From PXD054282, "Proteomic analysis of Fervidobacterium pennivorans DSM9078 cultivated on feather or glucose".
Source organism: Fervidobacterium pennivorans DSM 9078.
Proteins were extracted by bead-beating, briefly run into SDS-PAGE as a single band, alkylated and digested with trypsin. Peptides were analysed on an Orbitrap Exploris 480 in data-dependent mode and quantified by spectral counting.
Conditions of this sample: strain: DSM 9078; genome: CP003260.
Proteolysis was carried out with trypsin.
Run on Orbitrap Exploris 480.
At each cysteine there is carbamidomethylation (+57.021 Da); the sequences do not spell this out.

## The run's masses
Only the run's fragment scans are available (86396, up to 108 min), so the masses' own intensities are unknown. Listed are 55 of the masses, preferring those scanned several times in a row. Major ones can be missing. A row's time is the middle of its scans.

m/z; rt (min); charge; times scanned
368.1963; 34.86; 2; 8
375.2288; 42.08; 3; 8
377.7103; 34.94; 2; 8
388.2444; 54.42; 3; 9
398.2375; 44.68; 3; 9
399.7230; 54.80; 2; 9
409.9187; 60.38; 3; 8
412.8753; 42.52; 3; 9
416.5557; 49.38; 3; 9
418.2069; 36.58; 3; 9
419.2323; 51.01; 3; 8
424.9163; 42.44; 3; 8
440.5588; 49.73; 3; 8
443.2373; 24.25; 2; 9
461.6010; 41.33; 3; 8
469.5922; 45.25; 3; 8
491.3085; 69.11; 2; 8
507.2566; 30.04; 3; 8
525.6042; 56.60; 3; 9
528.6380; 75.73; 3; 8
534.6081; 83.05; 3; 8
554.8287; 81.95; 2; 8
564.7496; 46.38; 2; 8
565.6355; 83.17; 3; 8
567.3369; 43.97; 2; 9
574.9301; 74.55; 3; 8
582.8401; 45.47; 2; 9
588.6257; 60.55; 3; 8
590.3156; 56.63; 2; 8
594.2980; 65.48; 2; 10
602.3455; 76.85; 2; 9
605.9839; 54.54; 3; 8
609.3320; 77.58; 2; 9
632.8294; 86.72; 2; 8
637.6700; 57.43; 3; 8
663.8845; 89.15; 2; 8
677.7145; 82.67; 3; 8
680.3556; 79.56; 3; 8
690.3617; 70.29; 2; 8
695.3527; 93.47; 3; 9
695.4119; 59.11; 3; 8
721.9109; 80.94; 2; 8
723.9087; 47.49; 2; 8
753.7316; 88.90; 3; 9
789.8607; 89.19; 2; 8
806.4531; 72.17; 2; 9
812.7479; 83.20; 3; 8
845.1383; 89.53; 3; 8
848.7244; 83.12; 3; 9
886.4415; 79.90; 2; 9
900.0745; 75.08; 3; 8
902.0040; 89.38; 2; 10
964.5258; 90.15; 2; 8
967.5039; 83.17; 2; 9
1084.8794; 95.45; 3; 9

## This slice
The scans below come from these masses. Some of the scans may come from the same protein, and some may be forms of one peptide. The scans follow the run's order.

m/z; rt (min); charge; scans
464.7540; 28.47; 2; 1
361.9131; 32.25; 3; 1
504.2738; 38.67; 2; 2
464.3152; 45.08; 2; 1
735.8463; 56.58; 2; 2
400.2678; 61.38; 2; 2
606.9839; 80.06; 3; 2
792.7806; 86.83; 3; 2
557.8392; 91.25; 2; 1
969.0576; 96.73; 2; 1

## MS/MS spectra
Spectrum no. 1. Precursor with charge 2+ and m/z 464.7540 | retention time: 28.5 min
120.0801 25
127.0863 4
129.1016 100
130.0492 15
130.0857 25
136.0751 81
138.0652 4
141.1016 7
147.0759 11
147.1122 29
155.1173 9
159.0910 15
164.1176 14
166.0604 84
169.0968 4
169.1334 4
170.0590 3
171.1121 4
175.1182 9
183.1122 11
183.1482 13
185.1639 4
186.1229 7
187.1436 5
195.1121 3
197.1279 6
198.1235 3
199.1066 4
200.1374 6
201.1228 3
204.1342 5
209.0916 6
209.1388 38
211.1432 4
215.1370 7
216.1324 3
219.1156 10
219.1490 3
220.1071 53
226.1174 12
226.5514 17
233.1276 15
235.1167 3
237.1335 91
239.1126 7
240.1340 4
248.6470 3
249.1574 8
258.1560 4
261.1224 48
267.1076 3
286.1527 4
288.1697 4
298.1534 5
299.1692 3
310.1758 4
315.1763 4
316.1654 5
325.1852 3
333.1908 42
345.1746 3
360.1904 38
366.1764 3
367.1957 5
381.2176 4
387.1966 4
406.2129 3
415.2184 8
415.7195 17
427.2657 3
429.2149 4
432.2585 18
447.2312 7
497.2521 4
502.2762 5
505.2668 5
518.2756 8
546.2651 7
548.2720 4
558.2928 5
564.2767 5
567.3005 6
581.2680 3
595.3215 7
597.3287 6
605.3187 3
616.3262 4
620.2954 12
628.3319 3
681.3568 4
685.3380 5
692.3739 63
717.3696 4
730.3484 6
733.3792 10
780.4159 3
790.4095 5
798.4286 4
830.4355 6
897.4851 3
Ranking:
1) VHPYVWK - very likely
Protein: Zc3h12a-like Ribonuclease domain protein (Ferpe_0600, H9UB37)
Fragment ions:
* 129.1016 = y1-H2O
* 237.1335 = b2
* 136.0751 = Y immonium
* 692.3739 = y5
* 333.1908 = y2
* 360.1904 = internal PYV
* 209.1388 = a2
* 147.1122 = y1
* 130.0857 = y1-NH3
* 432.2585 = y3
* 159.0910 = W immonium
* 415.2184 = y6++
* 595.3215 = y4
* 546.2651 = internal PYVW
* 316.1654 = y2-NH3
* 497.2521 = b4

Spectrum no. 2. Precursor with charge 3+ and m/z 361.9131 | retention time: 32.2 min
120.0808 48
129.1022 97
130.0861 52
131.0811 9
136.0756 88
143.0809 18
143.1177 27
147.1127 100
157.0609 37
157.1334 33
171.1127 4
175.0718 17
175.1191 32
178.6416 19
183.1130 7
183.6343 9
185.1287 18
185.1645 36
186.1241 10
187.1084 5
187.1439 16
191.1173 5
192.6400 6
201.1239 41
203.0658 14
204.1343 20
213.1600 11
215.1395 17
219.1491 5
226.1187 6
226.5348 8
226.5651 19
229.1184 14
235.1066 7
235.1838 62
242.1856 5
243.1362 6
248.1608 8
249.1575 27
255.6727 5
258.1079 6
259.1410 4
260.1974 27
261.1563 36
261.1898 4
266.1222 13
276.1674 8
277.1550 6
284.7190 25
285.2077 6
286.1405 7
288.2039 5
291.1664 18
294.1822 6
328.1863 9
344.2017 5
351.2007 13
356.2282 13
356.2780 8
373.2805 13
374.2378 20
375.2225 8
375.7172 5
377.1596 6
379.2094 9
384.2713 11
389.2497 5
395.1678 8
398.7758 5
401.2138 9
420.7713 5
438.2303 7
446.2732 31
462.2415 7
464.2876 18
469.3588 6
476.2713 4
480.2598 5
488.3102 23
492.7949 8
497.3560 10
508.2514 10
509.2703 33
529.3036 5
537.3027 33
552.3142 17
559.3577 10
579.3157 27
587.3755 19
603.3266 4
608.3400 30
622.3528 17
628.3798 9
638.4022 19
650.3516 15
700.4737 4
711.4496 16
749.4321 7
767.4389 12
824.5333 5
Ranking:
1) RKVIVDILK - near certain
Protein: Zc3h12a-like Ribonuclease domain protein (Ferpe_0600, H9UB37)
Fragment ions:
* 147.1127 = y1
* 129.1022 = y1-H2O
* 130.0861 = y1-NH3
* 260.1974 = y2
* 488.3102 = y4
* 587.3755 = y5
* 187.1439 = y3++
* 711.4496 = b6
* 356.2282 = b6++
* 373.2805 = y3
* 384.2713 = b3
* 497.3560 = b4
* 183.6343 = b3-H2O++
* 356.2780 = a3
* 469.3588 = a4
* 192.6400 = b3++
* 824.5333 = b7
* 242.1856 = y2-H2O

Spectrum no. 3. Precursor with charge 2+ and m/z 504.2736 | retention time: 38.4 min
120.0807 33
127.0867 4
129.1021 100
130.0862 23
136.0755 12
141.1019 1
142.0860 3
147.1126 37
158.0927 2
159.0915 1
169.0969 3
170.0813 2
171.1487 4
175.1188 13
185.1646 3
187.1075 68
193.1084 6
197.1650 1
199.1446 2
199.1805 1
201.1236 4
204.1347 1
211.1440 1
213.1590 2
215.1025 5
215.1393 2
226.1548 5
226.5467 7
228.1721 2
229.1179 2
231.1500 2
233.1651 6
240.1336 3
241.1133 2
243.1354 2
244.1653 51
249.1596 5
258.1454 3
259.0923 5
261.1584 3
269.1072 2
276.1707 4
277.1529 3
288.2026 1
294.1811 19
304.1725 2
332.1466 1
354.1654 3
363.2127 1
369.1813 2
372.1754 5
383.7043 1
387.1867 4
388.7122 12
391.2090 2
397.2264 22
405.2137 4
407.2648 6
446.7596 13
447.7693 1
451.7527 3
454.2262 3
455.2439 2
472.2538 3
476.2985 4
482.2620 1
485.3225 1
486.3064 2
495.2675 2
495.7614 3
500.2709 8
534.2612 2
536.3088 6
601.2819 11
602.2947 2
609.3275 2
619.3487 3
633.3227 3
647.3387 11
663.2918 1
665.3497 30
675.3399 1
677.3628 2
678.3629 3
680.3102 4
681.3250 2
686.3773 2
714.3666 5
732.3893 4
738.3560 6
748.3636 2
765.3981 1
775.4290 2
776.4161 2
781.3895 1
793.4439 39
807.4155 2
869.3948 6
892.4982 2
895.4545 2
Ranking:
1) DVKEEIFK - near certain
Protein: Zc3h12a-like Ribonuclease domain protein (Ferpe_0600, H9UB37)
Fragment ions:
* 129.1021 = y1-H2O
* 187.1075 = a2
* 793.4439 = y6
* 147.1126 = y1
* 120.0807 = F immonium
* 665.3497 = y5
* 130.0862 = y1-NH3
* 397.2264 = y6++
* 294.1811 = y2
* 446.7596 = y7++
* 388.7122 = y6-NH3++
* 601.2819 = b5
* 647.3387 = y5-H2O
* 500.2709 = internal KEEI
* 536.3088 = y4
* 233.1651 = internal IF-CO
* 407.2648 = y3
* 215.1025 = b2
* 372.1754 = internal EEI
* 259.0923 = internal EE
* 714.3666 = b6
* 276.1707 = y2-H2O
* 387.1867 = internal KEE
* 261.1584 = internal IF
* 277.1529 = y2-NH3
* 240.1336 = internal KE-H2O
* 258.1454 = internal KE
* 454.2262 = b4-H2O
* 354.1654 = internal EEI-H2O
* 495.7614 = precursor-NH3++
* 775.4290 = y6-H2O
* 215.1393 = internal EI-CO
* 776.4161 = y6-NH3
* 228.1721 = internal VK
* 243.1354 = internal EI
* 495.2675 = precursor-H2O++

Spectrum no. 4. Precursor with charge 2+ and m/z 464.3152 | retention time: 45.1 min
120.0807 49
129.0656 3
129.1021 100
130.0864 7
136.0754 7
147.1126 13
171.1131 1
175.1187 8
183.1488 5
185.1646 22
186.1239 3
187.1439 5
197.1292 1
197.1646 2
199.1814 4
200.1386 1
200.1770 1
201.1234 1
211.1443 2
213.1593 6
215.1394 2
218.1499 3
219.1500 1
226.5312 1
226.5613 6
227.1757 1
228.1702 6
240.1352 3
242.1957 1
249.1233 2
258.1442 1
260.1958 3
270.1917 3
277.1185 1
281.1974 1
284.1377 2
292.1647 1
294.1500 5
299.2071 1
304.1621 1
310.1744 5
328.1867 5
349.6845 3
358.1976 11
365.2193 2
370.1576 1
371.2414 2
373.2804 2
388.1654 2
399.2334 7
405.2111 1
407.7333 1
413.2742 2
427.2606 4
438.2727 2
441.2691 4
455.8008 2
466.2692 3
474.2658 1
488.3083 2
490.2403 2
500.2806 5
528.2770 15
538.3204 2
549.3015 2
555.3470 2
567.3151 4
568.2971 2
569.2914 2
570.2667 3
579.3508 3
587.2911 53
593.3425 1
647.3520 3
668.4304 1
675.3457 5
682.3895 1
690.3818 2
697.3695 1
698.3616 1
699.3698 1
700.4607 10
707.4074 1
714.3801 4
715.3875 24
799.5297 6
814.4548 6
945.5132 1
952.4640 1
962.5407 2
Compared with scan 2, the neutral mass is about 156.10 Da lighter. The peaks in common include that scan's y1, y2, y3 and y4. Shifted by that mass: that scan's b3 to 228.1702 (b2 here), b6 to 555.3470 (b5 here), b7 to 668.4304 (b6 here).
Ranking:
1) KVIVDILK - very likely
Protein: Zc3h12a-like Ribonuclease domain protein (Ferpe_0600, H9UB37)
Fragment ions:
* 129.1021 = y1-H2O
* 147.1126 = y1
* 700.4607 = y6
* 130.0864 = y1-NH3
* 228.1702 = b2
* 799.5297 = y7
* 260.1958 = y2
* 373.2804 = y3
* 211.1443 = b2-NH3
* 555.3470 = b5
* 538.3204 = b5-NH3
* 488.3083 = y4
* 455.8008 = precursor-NH3++
* 668.4304 = b6
* 200.1770 = a2
Looks chimeric with: RIEEFFEKYK [z=3] - b2 270.1917, y2 310.1744, b3 399.2334, y3 438.2727, b4 528.2770, y4 567.3151, b5 675.3457, y5 714.3801

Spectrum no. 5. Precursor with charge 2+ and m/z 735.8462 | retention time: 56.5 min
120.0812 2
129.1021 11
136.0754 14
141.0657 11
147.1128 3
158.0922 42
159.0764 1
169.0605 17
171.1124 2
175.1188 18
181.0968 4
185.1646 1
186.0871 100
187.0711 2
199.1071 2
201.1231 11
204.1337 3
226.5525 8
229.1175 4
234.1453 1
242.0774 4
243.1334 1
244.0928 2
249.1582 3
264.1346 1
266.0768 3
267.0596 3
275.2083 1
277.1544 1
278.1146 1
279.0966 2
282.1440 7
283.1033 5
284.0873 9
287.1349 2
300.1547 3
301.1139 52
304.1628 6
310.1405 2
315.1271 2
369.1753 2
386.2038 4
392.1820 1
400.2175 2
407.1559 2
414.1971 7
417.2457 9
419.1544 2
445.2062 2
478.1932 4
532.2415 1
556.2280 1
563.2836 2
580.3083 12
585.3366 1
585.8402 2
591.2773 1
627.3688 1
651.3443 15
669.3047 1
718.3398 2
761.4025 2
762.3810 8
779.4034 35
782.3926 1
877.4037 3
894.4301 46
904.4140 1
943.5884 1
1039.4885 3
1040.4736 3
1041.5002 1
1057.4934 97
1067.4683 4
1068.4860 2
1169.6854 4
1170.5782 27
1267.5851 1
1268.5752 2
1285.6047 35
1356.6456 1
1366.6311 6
Ranking:
1) NADIYDQAYLER - near certain
Protein: Zc3h12a-like Ribonuclease domain protein (Ferpe_0600, H9UB37)
Fragment ions:
* 186.0871 = b2
* 1057.4934 = y8
* 301.1139 = b3
* 894.4301 = y7
* 158.0922 = a2
* 779.4034 = y6
* 1285.6047 = y10
* 1170.5782 = y9
* 175.1188 = y1
* 169.0605 = b2-NH3
* 651.3443 = y5
* 136.0754 = Y immonium
* 580.3083 = y4
* 201.1231 = internal DI-CO
* 417.2457 = y3
* 284.0873 = b3-NH3
* 762.3810 = y6-NH3
* 414.1971 = b4
* 304.1628 = y2
* 283.1033 = b3-H2O
* 386.2038 = a4
* 229.1175 = internal DI
* 478.1932 = internal YDQA
* 1040.4736 = y8-NH3
* 877.4037 = y7-NH3
* 249.1582 = internal IY-CO
* 300.1547 = internal ADI
* 1039.4885 = y8-H2O
* 407.1559 = internal YDQ
* 1268.5752 = y10-NH3
* 315.1271 = internal DQA
* 563.2836 = y4-NH3
* 279.0966 = internal YD
* 287.1349 = y2-NH3
* 400.2175 = y3-NH3
* 187.0711 = internal AD
* 244.0928 = internal DQ
* 1356.6456 = y11
* 1267.5851 = y10-H2O
* 243.1334 = internal LE
* 277.1544 = internal IY
* 392.1820 = internal DIY
* 159.0764 = internal AD-CO

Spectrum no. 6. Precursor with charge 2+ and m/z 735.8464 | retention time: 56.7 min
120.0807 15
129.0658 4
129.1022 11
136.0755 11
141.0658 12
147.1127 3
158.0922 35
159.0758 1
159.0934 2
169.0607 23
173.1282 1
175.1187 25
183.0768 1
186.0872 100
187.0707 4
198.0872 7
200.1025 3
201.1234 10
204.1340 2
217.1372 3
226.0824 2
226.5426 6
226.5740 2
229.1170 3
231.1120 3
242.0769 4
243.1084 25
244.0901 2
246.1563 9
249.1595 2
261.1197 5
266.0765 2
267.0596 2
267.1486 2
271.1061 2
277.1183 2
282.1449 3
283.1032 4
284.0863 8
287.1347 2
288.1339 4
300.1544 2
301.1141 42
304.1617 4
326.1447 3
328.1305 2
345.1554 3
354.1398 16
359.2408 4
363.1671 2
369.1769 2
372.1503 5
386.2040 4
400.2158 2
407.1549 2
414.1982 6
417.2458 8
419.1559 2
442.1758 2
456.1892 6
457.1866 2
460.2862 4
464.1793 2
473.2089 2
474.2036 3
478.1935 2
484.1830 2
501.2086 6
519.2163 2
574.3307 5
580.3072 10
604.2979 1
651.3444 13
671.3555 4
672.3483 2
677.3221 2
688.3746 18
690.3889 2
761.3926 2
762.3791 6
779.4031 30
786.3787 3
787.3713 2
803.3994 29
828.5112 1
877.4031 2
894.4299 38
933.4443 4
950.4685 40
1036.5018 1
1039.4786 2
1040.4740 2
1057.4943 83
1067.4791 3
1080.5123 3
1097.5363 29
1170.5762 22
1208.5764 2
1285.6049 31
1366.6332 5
Same precursor as scan 5 and at about the same time. The peaks in common include scan 5's y3, y4, y5, y6, y7, y8, y9 and y10.
Ranking:
1) NADIYDQAYLER - near certain
Protein: Zc3h12a-like Ribonuclease domain protein (Ferpe_0600, H9UB37)
Fragment ions:
* 186.0872 = b2
* 1057.4943 = y8
* 301.1141 = b3
* 894.4299 = y7
* 158.0922 = a2
* 1285.6049 = y10
* 779.4031 = y6
* 175.1187 = y1
* 169.0607 = b2-NH3
* 1170.5762 = y9
* 651.3444 = y5
* 136.0755 = Y immonium
* 580.3072 = y4
* 201.1234 = internal DI-CO
* 284.0863 = b3-NH3
* 417.2458 = y3
* 762.3791 = y6-NH3
* 414.1982 = b4
* 304.1617 = y2
* 386.2040 = a4
* 187.0707 = internal AD
* 283.1032 = b3-H2O
* 200.1025 = internal QA
* 229.1170 = internal DI
* 478.1935 = internal YDQA
* 877.4031 = y7-NH3
* 159.0934 = a2 13C
* 1040.4740 = y8-NH3
* 1039.4786 = y8-H2O
* 300.1544 = internal ADI
* 407.1549 = internal YDQ
* 400.2158 = y3-NH3
* 761.3926 = y6-H2O
* 363.1671 = internal QAY
* 287.1347 = y2-NH3
* 159.0758 = internal AD-CO

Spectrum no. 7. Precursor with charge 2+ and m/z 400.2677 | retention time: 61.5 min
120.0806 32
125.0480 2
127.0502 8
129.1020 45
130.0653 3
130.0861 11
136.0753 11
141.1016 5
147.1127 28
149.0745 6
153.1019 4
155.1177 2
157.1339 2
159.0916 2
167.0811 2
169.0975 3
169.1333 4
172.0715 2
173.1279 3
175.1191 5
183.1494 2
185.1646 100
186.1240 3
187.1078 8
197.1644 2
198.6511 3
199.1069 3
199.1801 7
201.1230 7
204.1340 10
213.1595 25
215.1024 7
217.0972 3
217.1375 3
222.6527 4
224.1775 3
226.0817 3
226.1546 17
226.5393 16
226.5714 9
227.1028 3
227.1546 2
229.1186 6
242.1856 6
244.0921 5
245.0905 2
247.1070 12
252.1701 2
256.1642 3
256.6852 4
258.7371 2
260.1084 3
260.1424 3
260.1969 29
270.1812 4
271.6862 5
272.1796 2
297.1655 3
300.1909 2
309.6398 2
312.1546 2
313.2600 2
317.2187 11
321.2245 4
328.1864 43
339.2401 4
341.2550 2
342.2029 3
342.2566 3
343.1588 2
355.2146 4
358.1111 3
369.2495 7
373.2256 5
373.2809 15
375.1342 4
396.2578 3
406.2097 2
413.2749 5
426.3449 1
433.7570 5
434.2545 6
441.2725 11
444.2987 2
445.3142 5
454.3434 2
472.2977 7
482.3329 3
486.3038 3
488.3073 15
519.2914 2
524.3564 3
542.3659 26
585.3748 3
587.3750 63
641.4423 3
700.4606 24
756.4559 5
Against scan 4, the neutral mass is about 128.10 Da lighter. The peaks in common include that scan's y1, y2, y3, y4 and y6.
Ranking:
1) VIVDILK - near certain
Protein: Zc3h12a-like Ribonuclease domain protein (Ferpe_0600, H9UB37)
Fragment ions:
* 185.1646 = a2
* 587.3750 = y5
* 129.1020 = y1-H2O
* 328.1864 = internal IVD
* 260.1969 = y2
* 147.1127 = y1
* 213.1595 = b2
* 700.4606 = y6
* 373.2809 = y3
* 488.3073 = y4
* 441.2725 = internal IVDI
* 130.0861 = y1-NH3
* 242.1856 = y2-H2O
* 342.2029 = internal DIL

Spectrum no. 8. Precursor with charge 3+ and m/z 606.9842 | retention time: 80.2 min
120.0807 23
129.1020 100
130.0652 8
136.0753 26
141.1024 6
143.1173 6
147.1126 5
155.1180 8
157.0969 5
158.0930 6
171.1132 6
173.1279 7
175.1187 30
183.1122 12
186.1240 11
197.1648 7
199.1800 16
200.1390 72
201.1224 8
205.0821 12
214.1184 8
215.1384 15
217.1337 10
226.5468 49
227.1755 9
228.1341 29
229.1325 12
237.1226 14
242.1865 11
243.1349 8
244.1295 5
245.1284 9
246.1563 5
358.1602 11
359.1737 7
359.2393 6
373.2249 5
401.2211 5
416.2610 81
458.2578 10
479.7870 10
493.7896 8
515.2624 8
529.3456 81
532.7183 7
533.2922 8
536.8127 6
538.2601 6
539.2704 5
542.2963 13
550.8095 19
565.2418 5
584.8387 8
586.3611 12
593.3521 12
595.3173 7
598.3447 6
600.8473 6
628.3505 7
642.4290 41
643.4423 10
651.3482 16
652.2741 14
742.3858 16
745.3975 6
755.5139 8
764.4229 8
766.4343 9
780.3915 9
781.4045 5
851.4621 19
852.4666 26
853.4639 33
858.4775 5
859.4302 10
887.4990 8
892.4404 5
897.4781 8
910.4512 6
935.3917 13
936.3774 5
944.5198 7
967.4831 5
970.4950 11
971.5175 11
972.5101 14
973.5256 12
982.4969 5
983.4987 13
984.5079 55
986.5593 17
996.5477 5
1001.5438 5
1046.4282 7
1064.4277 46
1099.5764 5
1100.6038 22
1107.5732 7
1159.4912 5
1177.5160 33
Ranking:
1) TYYHSPADELILGLAR - near certain
Protein: Zc3h12a-like Ribonuclease domain protein (Ferpe_0600, H9UB37)
Fragment ions:
* 416.2610 = y4
* 529.3456 = y5
* 1064.4277 = b9
* 642.4290 = y6
* 1177.5160 = b10
* 175.1187 = y1
* 136.0753 = Y immonium
* 652.2741 = b5
* 237.1226 = a2
* 935.3917 = b8
* 229.1325 = y2-NH3
* 755.5139 = y7
* 532.7183 = b9++
* 1046.4282 = b9-H2O
* 158.0930 = y1-NH3
* 359.2393 = y3
* 246.1563 = y2
* 565.2418 = b4
Looks chimeric with: IEDIFATTFR [z=2] - b2 243.1349, b3 358.1602, y5 595.3173, y6 742.3858, y8 970.4950

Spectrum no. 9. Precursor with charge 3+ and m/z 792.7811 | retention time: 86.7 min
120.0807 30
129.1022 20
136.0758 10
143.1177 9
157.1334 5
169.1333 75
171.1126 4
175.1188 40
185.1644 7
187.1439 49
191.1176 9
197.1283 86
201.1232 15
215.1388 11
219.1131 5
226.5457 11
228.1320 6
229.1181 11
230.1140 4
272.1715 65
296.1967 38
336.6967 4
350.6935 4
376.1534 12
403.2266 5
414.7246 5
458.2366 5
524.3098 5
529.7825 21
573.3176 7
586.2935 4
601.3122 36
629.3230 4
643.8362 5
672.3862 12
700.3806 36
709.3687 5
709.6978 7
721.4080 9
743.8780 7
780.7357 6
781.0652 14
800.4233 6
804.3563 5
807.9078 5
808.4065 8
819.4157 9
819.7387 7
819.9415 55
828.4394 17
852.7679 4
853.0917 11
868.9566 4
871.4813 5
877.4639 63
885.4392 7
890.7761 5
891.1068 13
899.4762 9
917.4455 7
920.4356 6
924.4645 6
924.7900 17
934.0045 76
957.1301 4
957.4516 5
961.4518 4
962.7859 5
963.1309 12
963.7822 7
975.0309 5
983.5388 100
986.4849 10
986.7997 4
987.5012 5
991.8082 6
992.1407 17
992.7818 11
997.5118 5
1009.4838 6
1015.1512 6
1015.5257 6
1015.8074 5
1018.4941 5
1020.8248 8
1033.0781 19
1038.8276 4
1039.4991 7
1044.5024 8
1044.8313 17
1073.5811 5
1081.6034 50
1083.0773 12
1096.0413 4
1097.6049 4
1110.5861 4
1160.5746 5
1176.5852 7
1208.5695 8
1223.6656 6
Ranking:
1) TIPVVIDGNNILLASELRGPER - very likely
Protein: Zc3h12a-like Ribonuclease domain protein (Ferpe_0600, H9UB37)
Fragment ions:
* 983.5388 = y18++
* 197.1283 = b2-H2O
* 934.0045 = y17++
* 877.4639 = y16++
* 819.9415 = y15++
* 1081.6034 = y20++
* 187.1439 = a2
* 175.1188 = y1
* 296.1967 = internal PVV
* 1033.0781 = y19++
* 215.1388 = b2
* 1223.6656 = y11-NH3
* 458.2366 = y4
* 975.0309 = y18-NH3++
* 524.3098 = internal PVVID
* 997.5118 = y9-NH3
* 868.9566 = y16-NH3++
* 1110.5861 = y10-NH3

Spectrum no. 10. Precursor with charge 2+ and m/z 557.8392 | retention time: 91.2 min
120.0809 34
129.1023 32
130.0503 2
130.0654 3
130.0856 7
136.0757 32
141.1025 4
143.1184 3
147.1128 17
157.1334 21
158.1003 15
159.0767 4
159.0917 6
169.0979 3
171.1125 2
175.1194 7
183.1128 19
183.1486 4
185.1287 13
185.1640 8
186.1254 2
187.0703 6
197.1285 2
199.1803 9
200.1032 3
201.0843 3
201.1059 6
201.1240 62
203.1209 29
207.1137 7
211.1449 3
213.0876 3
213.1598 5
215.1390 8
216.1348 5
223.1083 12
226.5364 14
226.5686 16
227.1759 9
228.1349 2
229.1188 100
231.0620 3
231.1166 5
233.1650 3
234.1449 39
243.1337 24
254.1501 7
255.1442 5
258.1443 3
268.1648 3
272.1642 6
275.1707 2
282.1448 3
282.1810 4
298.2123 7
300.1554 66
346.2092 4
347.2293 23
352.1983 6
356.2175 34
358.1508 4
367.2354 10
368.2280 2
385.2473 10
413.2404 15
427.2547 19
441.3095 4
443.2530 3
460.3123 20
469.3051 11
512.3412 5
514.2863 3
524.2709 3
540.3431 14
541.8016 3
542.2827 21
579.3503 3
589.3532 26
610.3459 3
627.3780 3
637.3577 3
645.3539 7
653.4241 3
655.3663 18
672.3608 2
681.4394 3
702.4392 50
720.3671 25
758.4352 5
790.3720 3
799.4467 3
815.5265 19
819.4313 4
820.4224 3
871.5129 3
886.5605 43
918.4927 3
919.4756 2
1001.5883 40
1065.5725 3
Ranking:
1) IDALLELISK - near certain
Protein: Zc3h12a-like Ribonuclease domain protein (Ferpe_0600, H9UB37)
Fragment ions:
* 229.1188 = b2
* 300.1554 = b3
* 201.1240 = a2
* 702.4392 = y6
* 886.5605 = y8
* 1001.5883 = y9
* 234.1449 = y2
* 356.2175 = internal LLE
* 129.1023 = y1-H2O
* 589.3532 = y5
* 243.1337 = internal LE
* 347.2293 = y3
* 157.1334 = internal AL-CO
* 460.3123 = y4
* 815.5265 = y7
* 427.2547 = internal ALLE
* 655.3663 = b6
* 147.1128 = y1
* 413.2404 = b4
* 185.1287 = internal AL
* 469.3051 = internal LLEL
* 385.2473 = a4
* 227.1759 = internal LL
* 199.1803 = internal LL-CO
* 215.1390 = internal LE-CO
* 298.2123 = internal ALL
* 130.0856 = y1-NH3
* 187.0703 = internal DA
* 216.1348 = y2-H2O
* 159.0767 = internal DA-CO
* 443.2530 = internal ELIS
* 282.1448 = b3-H2O
* 637.3577 = b6-H2O

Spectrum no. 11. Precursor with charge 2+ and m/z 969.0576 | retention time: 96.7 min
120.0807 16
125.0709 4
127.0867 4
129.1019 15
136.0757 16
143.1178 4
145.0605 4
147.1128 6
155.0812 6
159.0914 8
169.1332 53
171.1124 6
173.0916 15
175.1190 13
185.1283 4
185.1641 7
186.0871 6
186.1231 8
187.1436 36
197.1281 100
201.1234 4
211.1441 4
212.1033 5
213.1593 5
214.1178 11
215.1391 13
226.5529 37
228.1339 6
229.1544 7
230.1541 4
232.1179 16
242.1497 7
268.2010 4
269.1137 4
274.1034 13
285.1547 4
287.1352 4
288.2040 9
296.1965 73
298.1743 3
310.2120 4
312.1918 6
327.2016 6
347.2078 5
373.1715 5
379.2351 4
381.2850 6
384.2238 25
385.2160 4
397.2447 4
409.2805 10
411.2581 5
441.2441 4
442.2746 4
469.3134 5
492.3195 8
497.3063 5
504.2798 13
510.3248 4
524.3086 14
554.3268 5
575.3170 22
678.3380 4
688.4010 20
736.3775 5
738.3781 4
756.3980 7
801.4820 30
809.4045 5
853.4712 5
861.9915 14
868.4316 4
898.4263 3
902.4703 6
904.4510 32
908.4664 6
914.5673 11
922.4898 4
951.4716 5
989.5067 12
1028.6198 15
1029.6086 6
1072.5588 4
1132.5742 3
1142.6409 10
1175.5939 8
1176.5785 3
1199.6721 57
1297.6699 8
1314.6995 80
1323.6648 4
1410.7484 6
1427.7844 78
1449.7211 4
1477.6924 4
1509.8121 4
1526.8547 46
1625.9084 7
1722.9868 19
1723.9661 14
Relative to scan 9, the neutral mass is about 439.22 Da lighter. The peaks in common include scan 9's b2 and y1. Shifted by that mass, divided by the ion's charge: that scan's y20++ to 861.9915 (y16++ here).
Ranking:
1) TIPVVIDGNNILLASELR - near certain
Protein: Zc3h12a-like Ribonuclease domain protein (Ferpe_0600, H9UB37)
Fragment ions:
* 197.1281 = b2-H2O
* 1314.6995 = y12
* 1427.7844 = y13
* 296.1965 = internal PVV
* 1199.6721 = y11
* 1526.8547 = y14
* 187.1436 = a2
* 801.4820 = y7
* 575.3170 = y5
* 688.4010 = y6
* 1722.9868 = y16
* 1028.6198 = y9
* 524.3086 = internal PVVID
* 861.9915 = y16++
* 175.1190 = y1
* 504.2798 = y4
* 215.1391 = b2
* 914.5673 = y8
* 409.2805 = internal IPVV
* 1142.6409 = y10
* 288.2040 = y2
* 1297.6699 = y12-NH3
* 492.3195 = b5-H2O
* 1625.9084 = y15
* 185.1641 = internal VI-CO
* 312.1918 = b3
* 1410.7484 = y13-NH3
* 228.1339 = internal NI
* 411.2581 = b4
* 853.4712 = y16-NH3++
* 213.1593 = internal VI
* 510.3248 = b5
* 1509.8121 = y14-NH3
* 185.1283 = internal LA
* 211.1441 = internal IP
* 310.2120 = internal IPV

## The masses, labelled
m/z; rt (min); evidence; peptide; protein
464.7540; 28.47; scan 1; VHPYVWK; Zc3h12a-like Ribonuclease domain protein (H9UB37)
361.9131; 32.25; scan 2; RKVIVDILK; Zc3h12a-like Ribonuclease domain protein (H9UB37)
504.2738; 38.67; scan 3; DVKEEIFK; Zc3h12a-like Ribonuclease domain protein (H9UB37)
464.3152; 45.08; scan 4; KVIVDILK; Zc3h12a-like Ribonuclease domain protein (H9UB37)
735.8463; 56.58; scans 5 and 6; NADIYDQAYLER; Zc3h12a-like Ribonuclease domain protein (H9UB37)
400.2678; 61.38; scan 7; VIVDILK; Zc3h12a-like Ribonuclease domain protein (H9UB37)
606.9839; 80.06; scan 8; TYYHSPADELILGLAR; Zc3h12a-like Ribonuclease domain protein (H9UB37)
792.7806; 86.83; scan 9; TIPVVIDGNNILLASELRGPER; Zc3h12a-like Ribonuclease domain protein (H9UB37)
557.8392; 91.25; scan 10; IDALLELISK; Zc3h12a-like Ribonuclease domain protein (H9UB37)
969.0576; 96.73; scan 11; TIPVVIDGNNILLASELR; Zc3h12a-like Ribonuclease domain protein (H9UB37)

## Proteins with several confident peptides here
- Scans 1, 2, 3, 4, 5, 6, 7, 8, 9, 10 and 11: 10 peptides of Zc3h12a-like Ribonuclease domain protein (Ferpe_0600, H9UB37). These scans cover residues 7-18, 26-34, 156-163, 194-200, 208-239 and 269-284 of its 312 residues.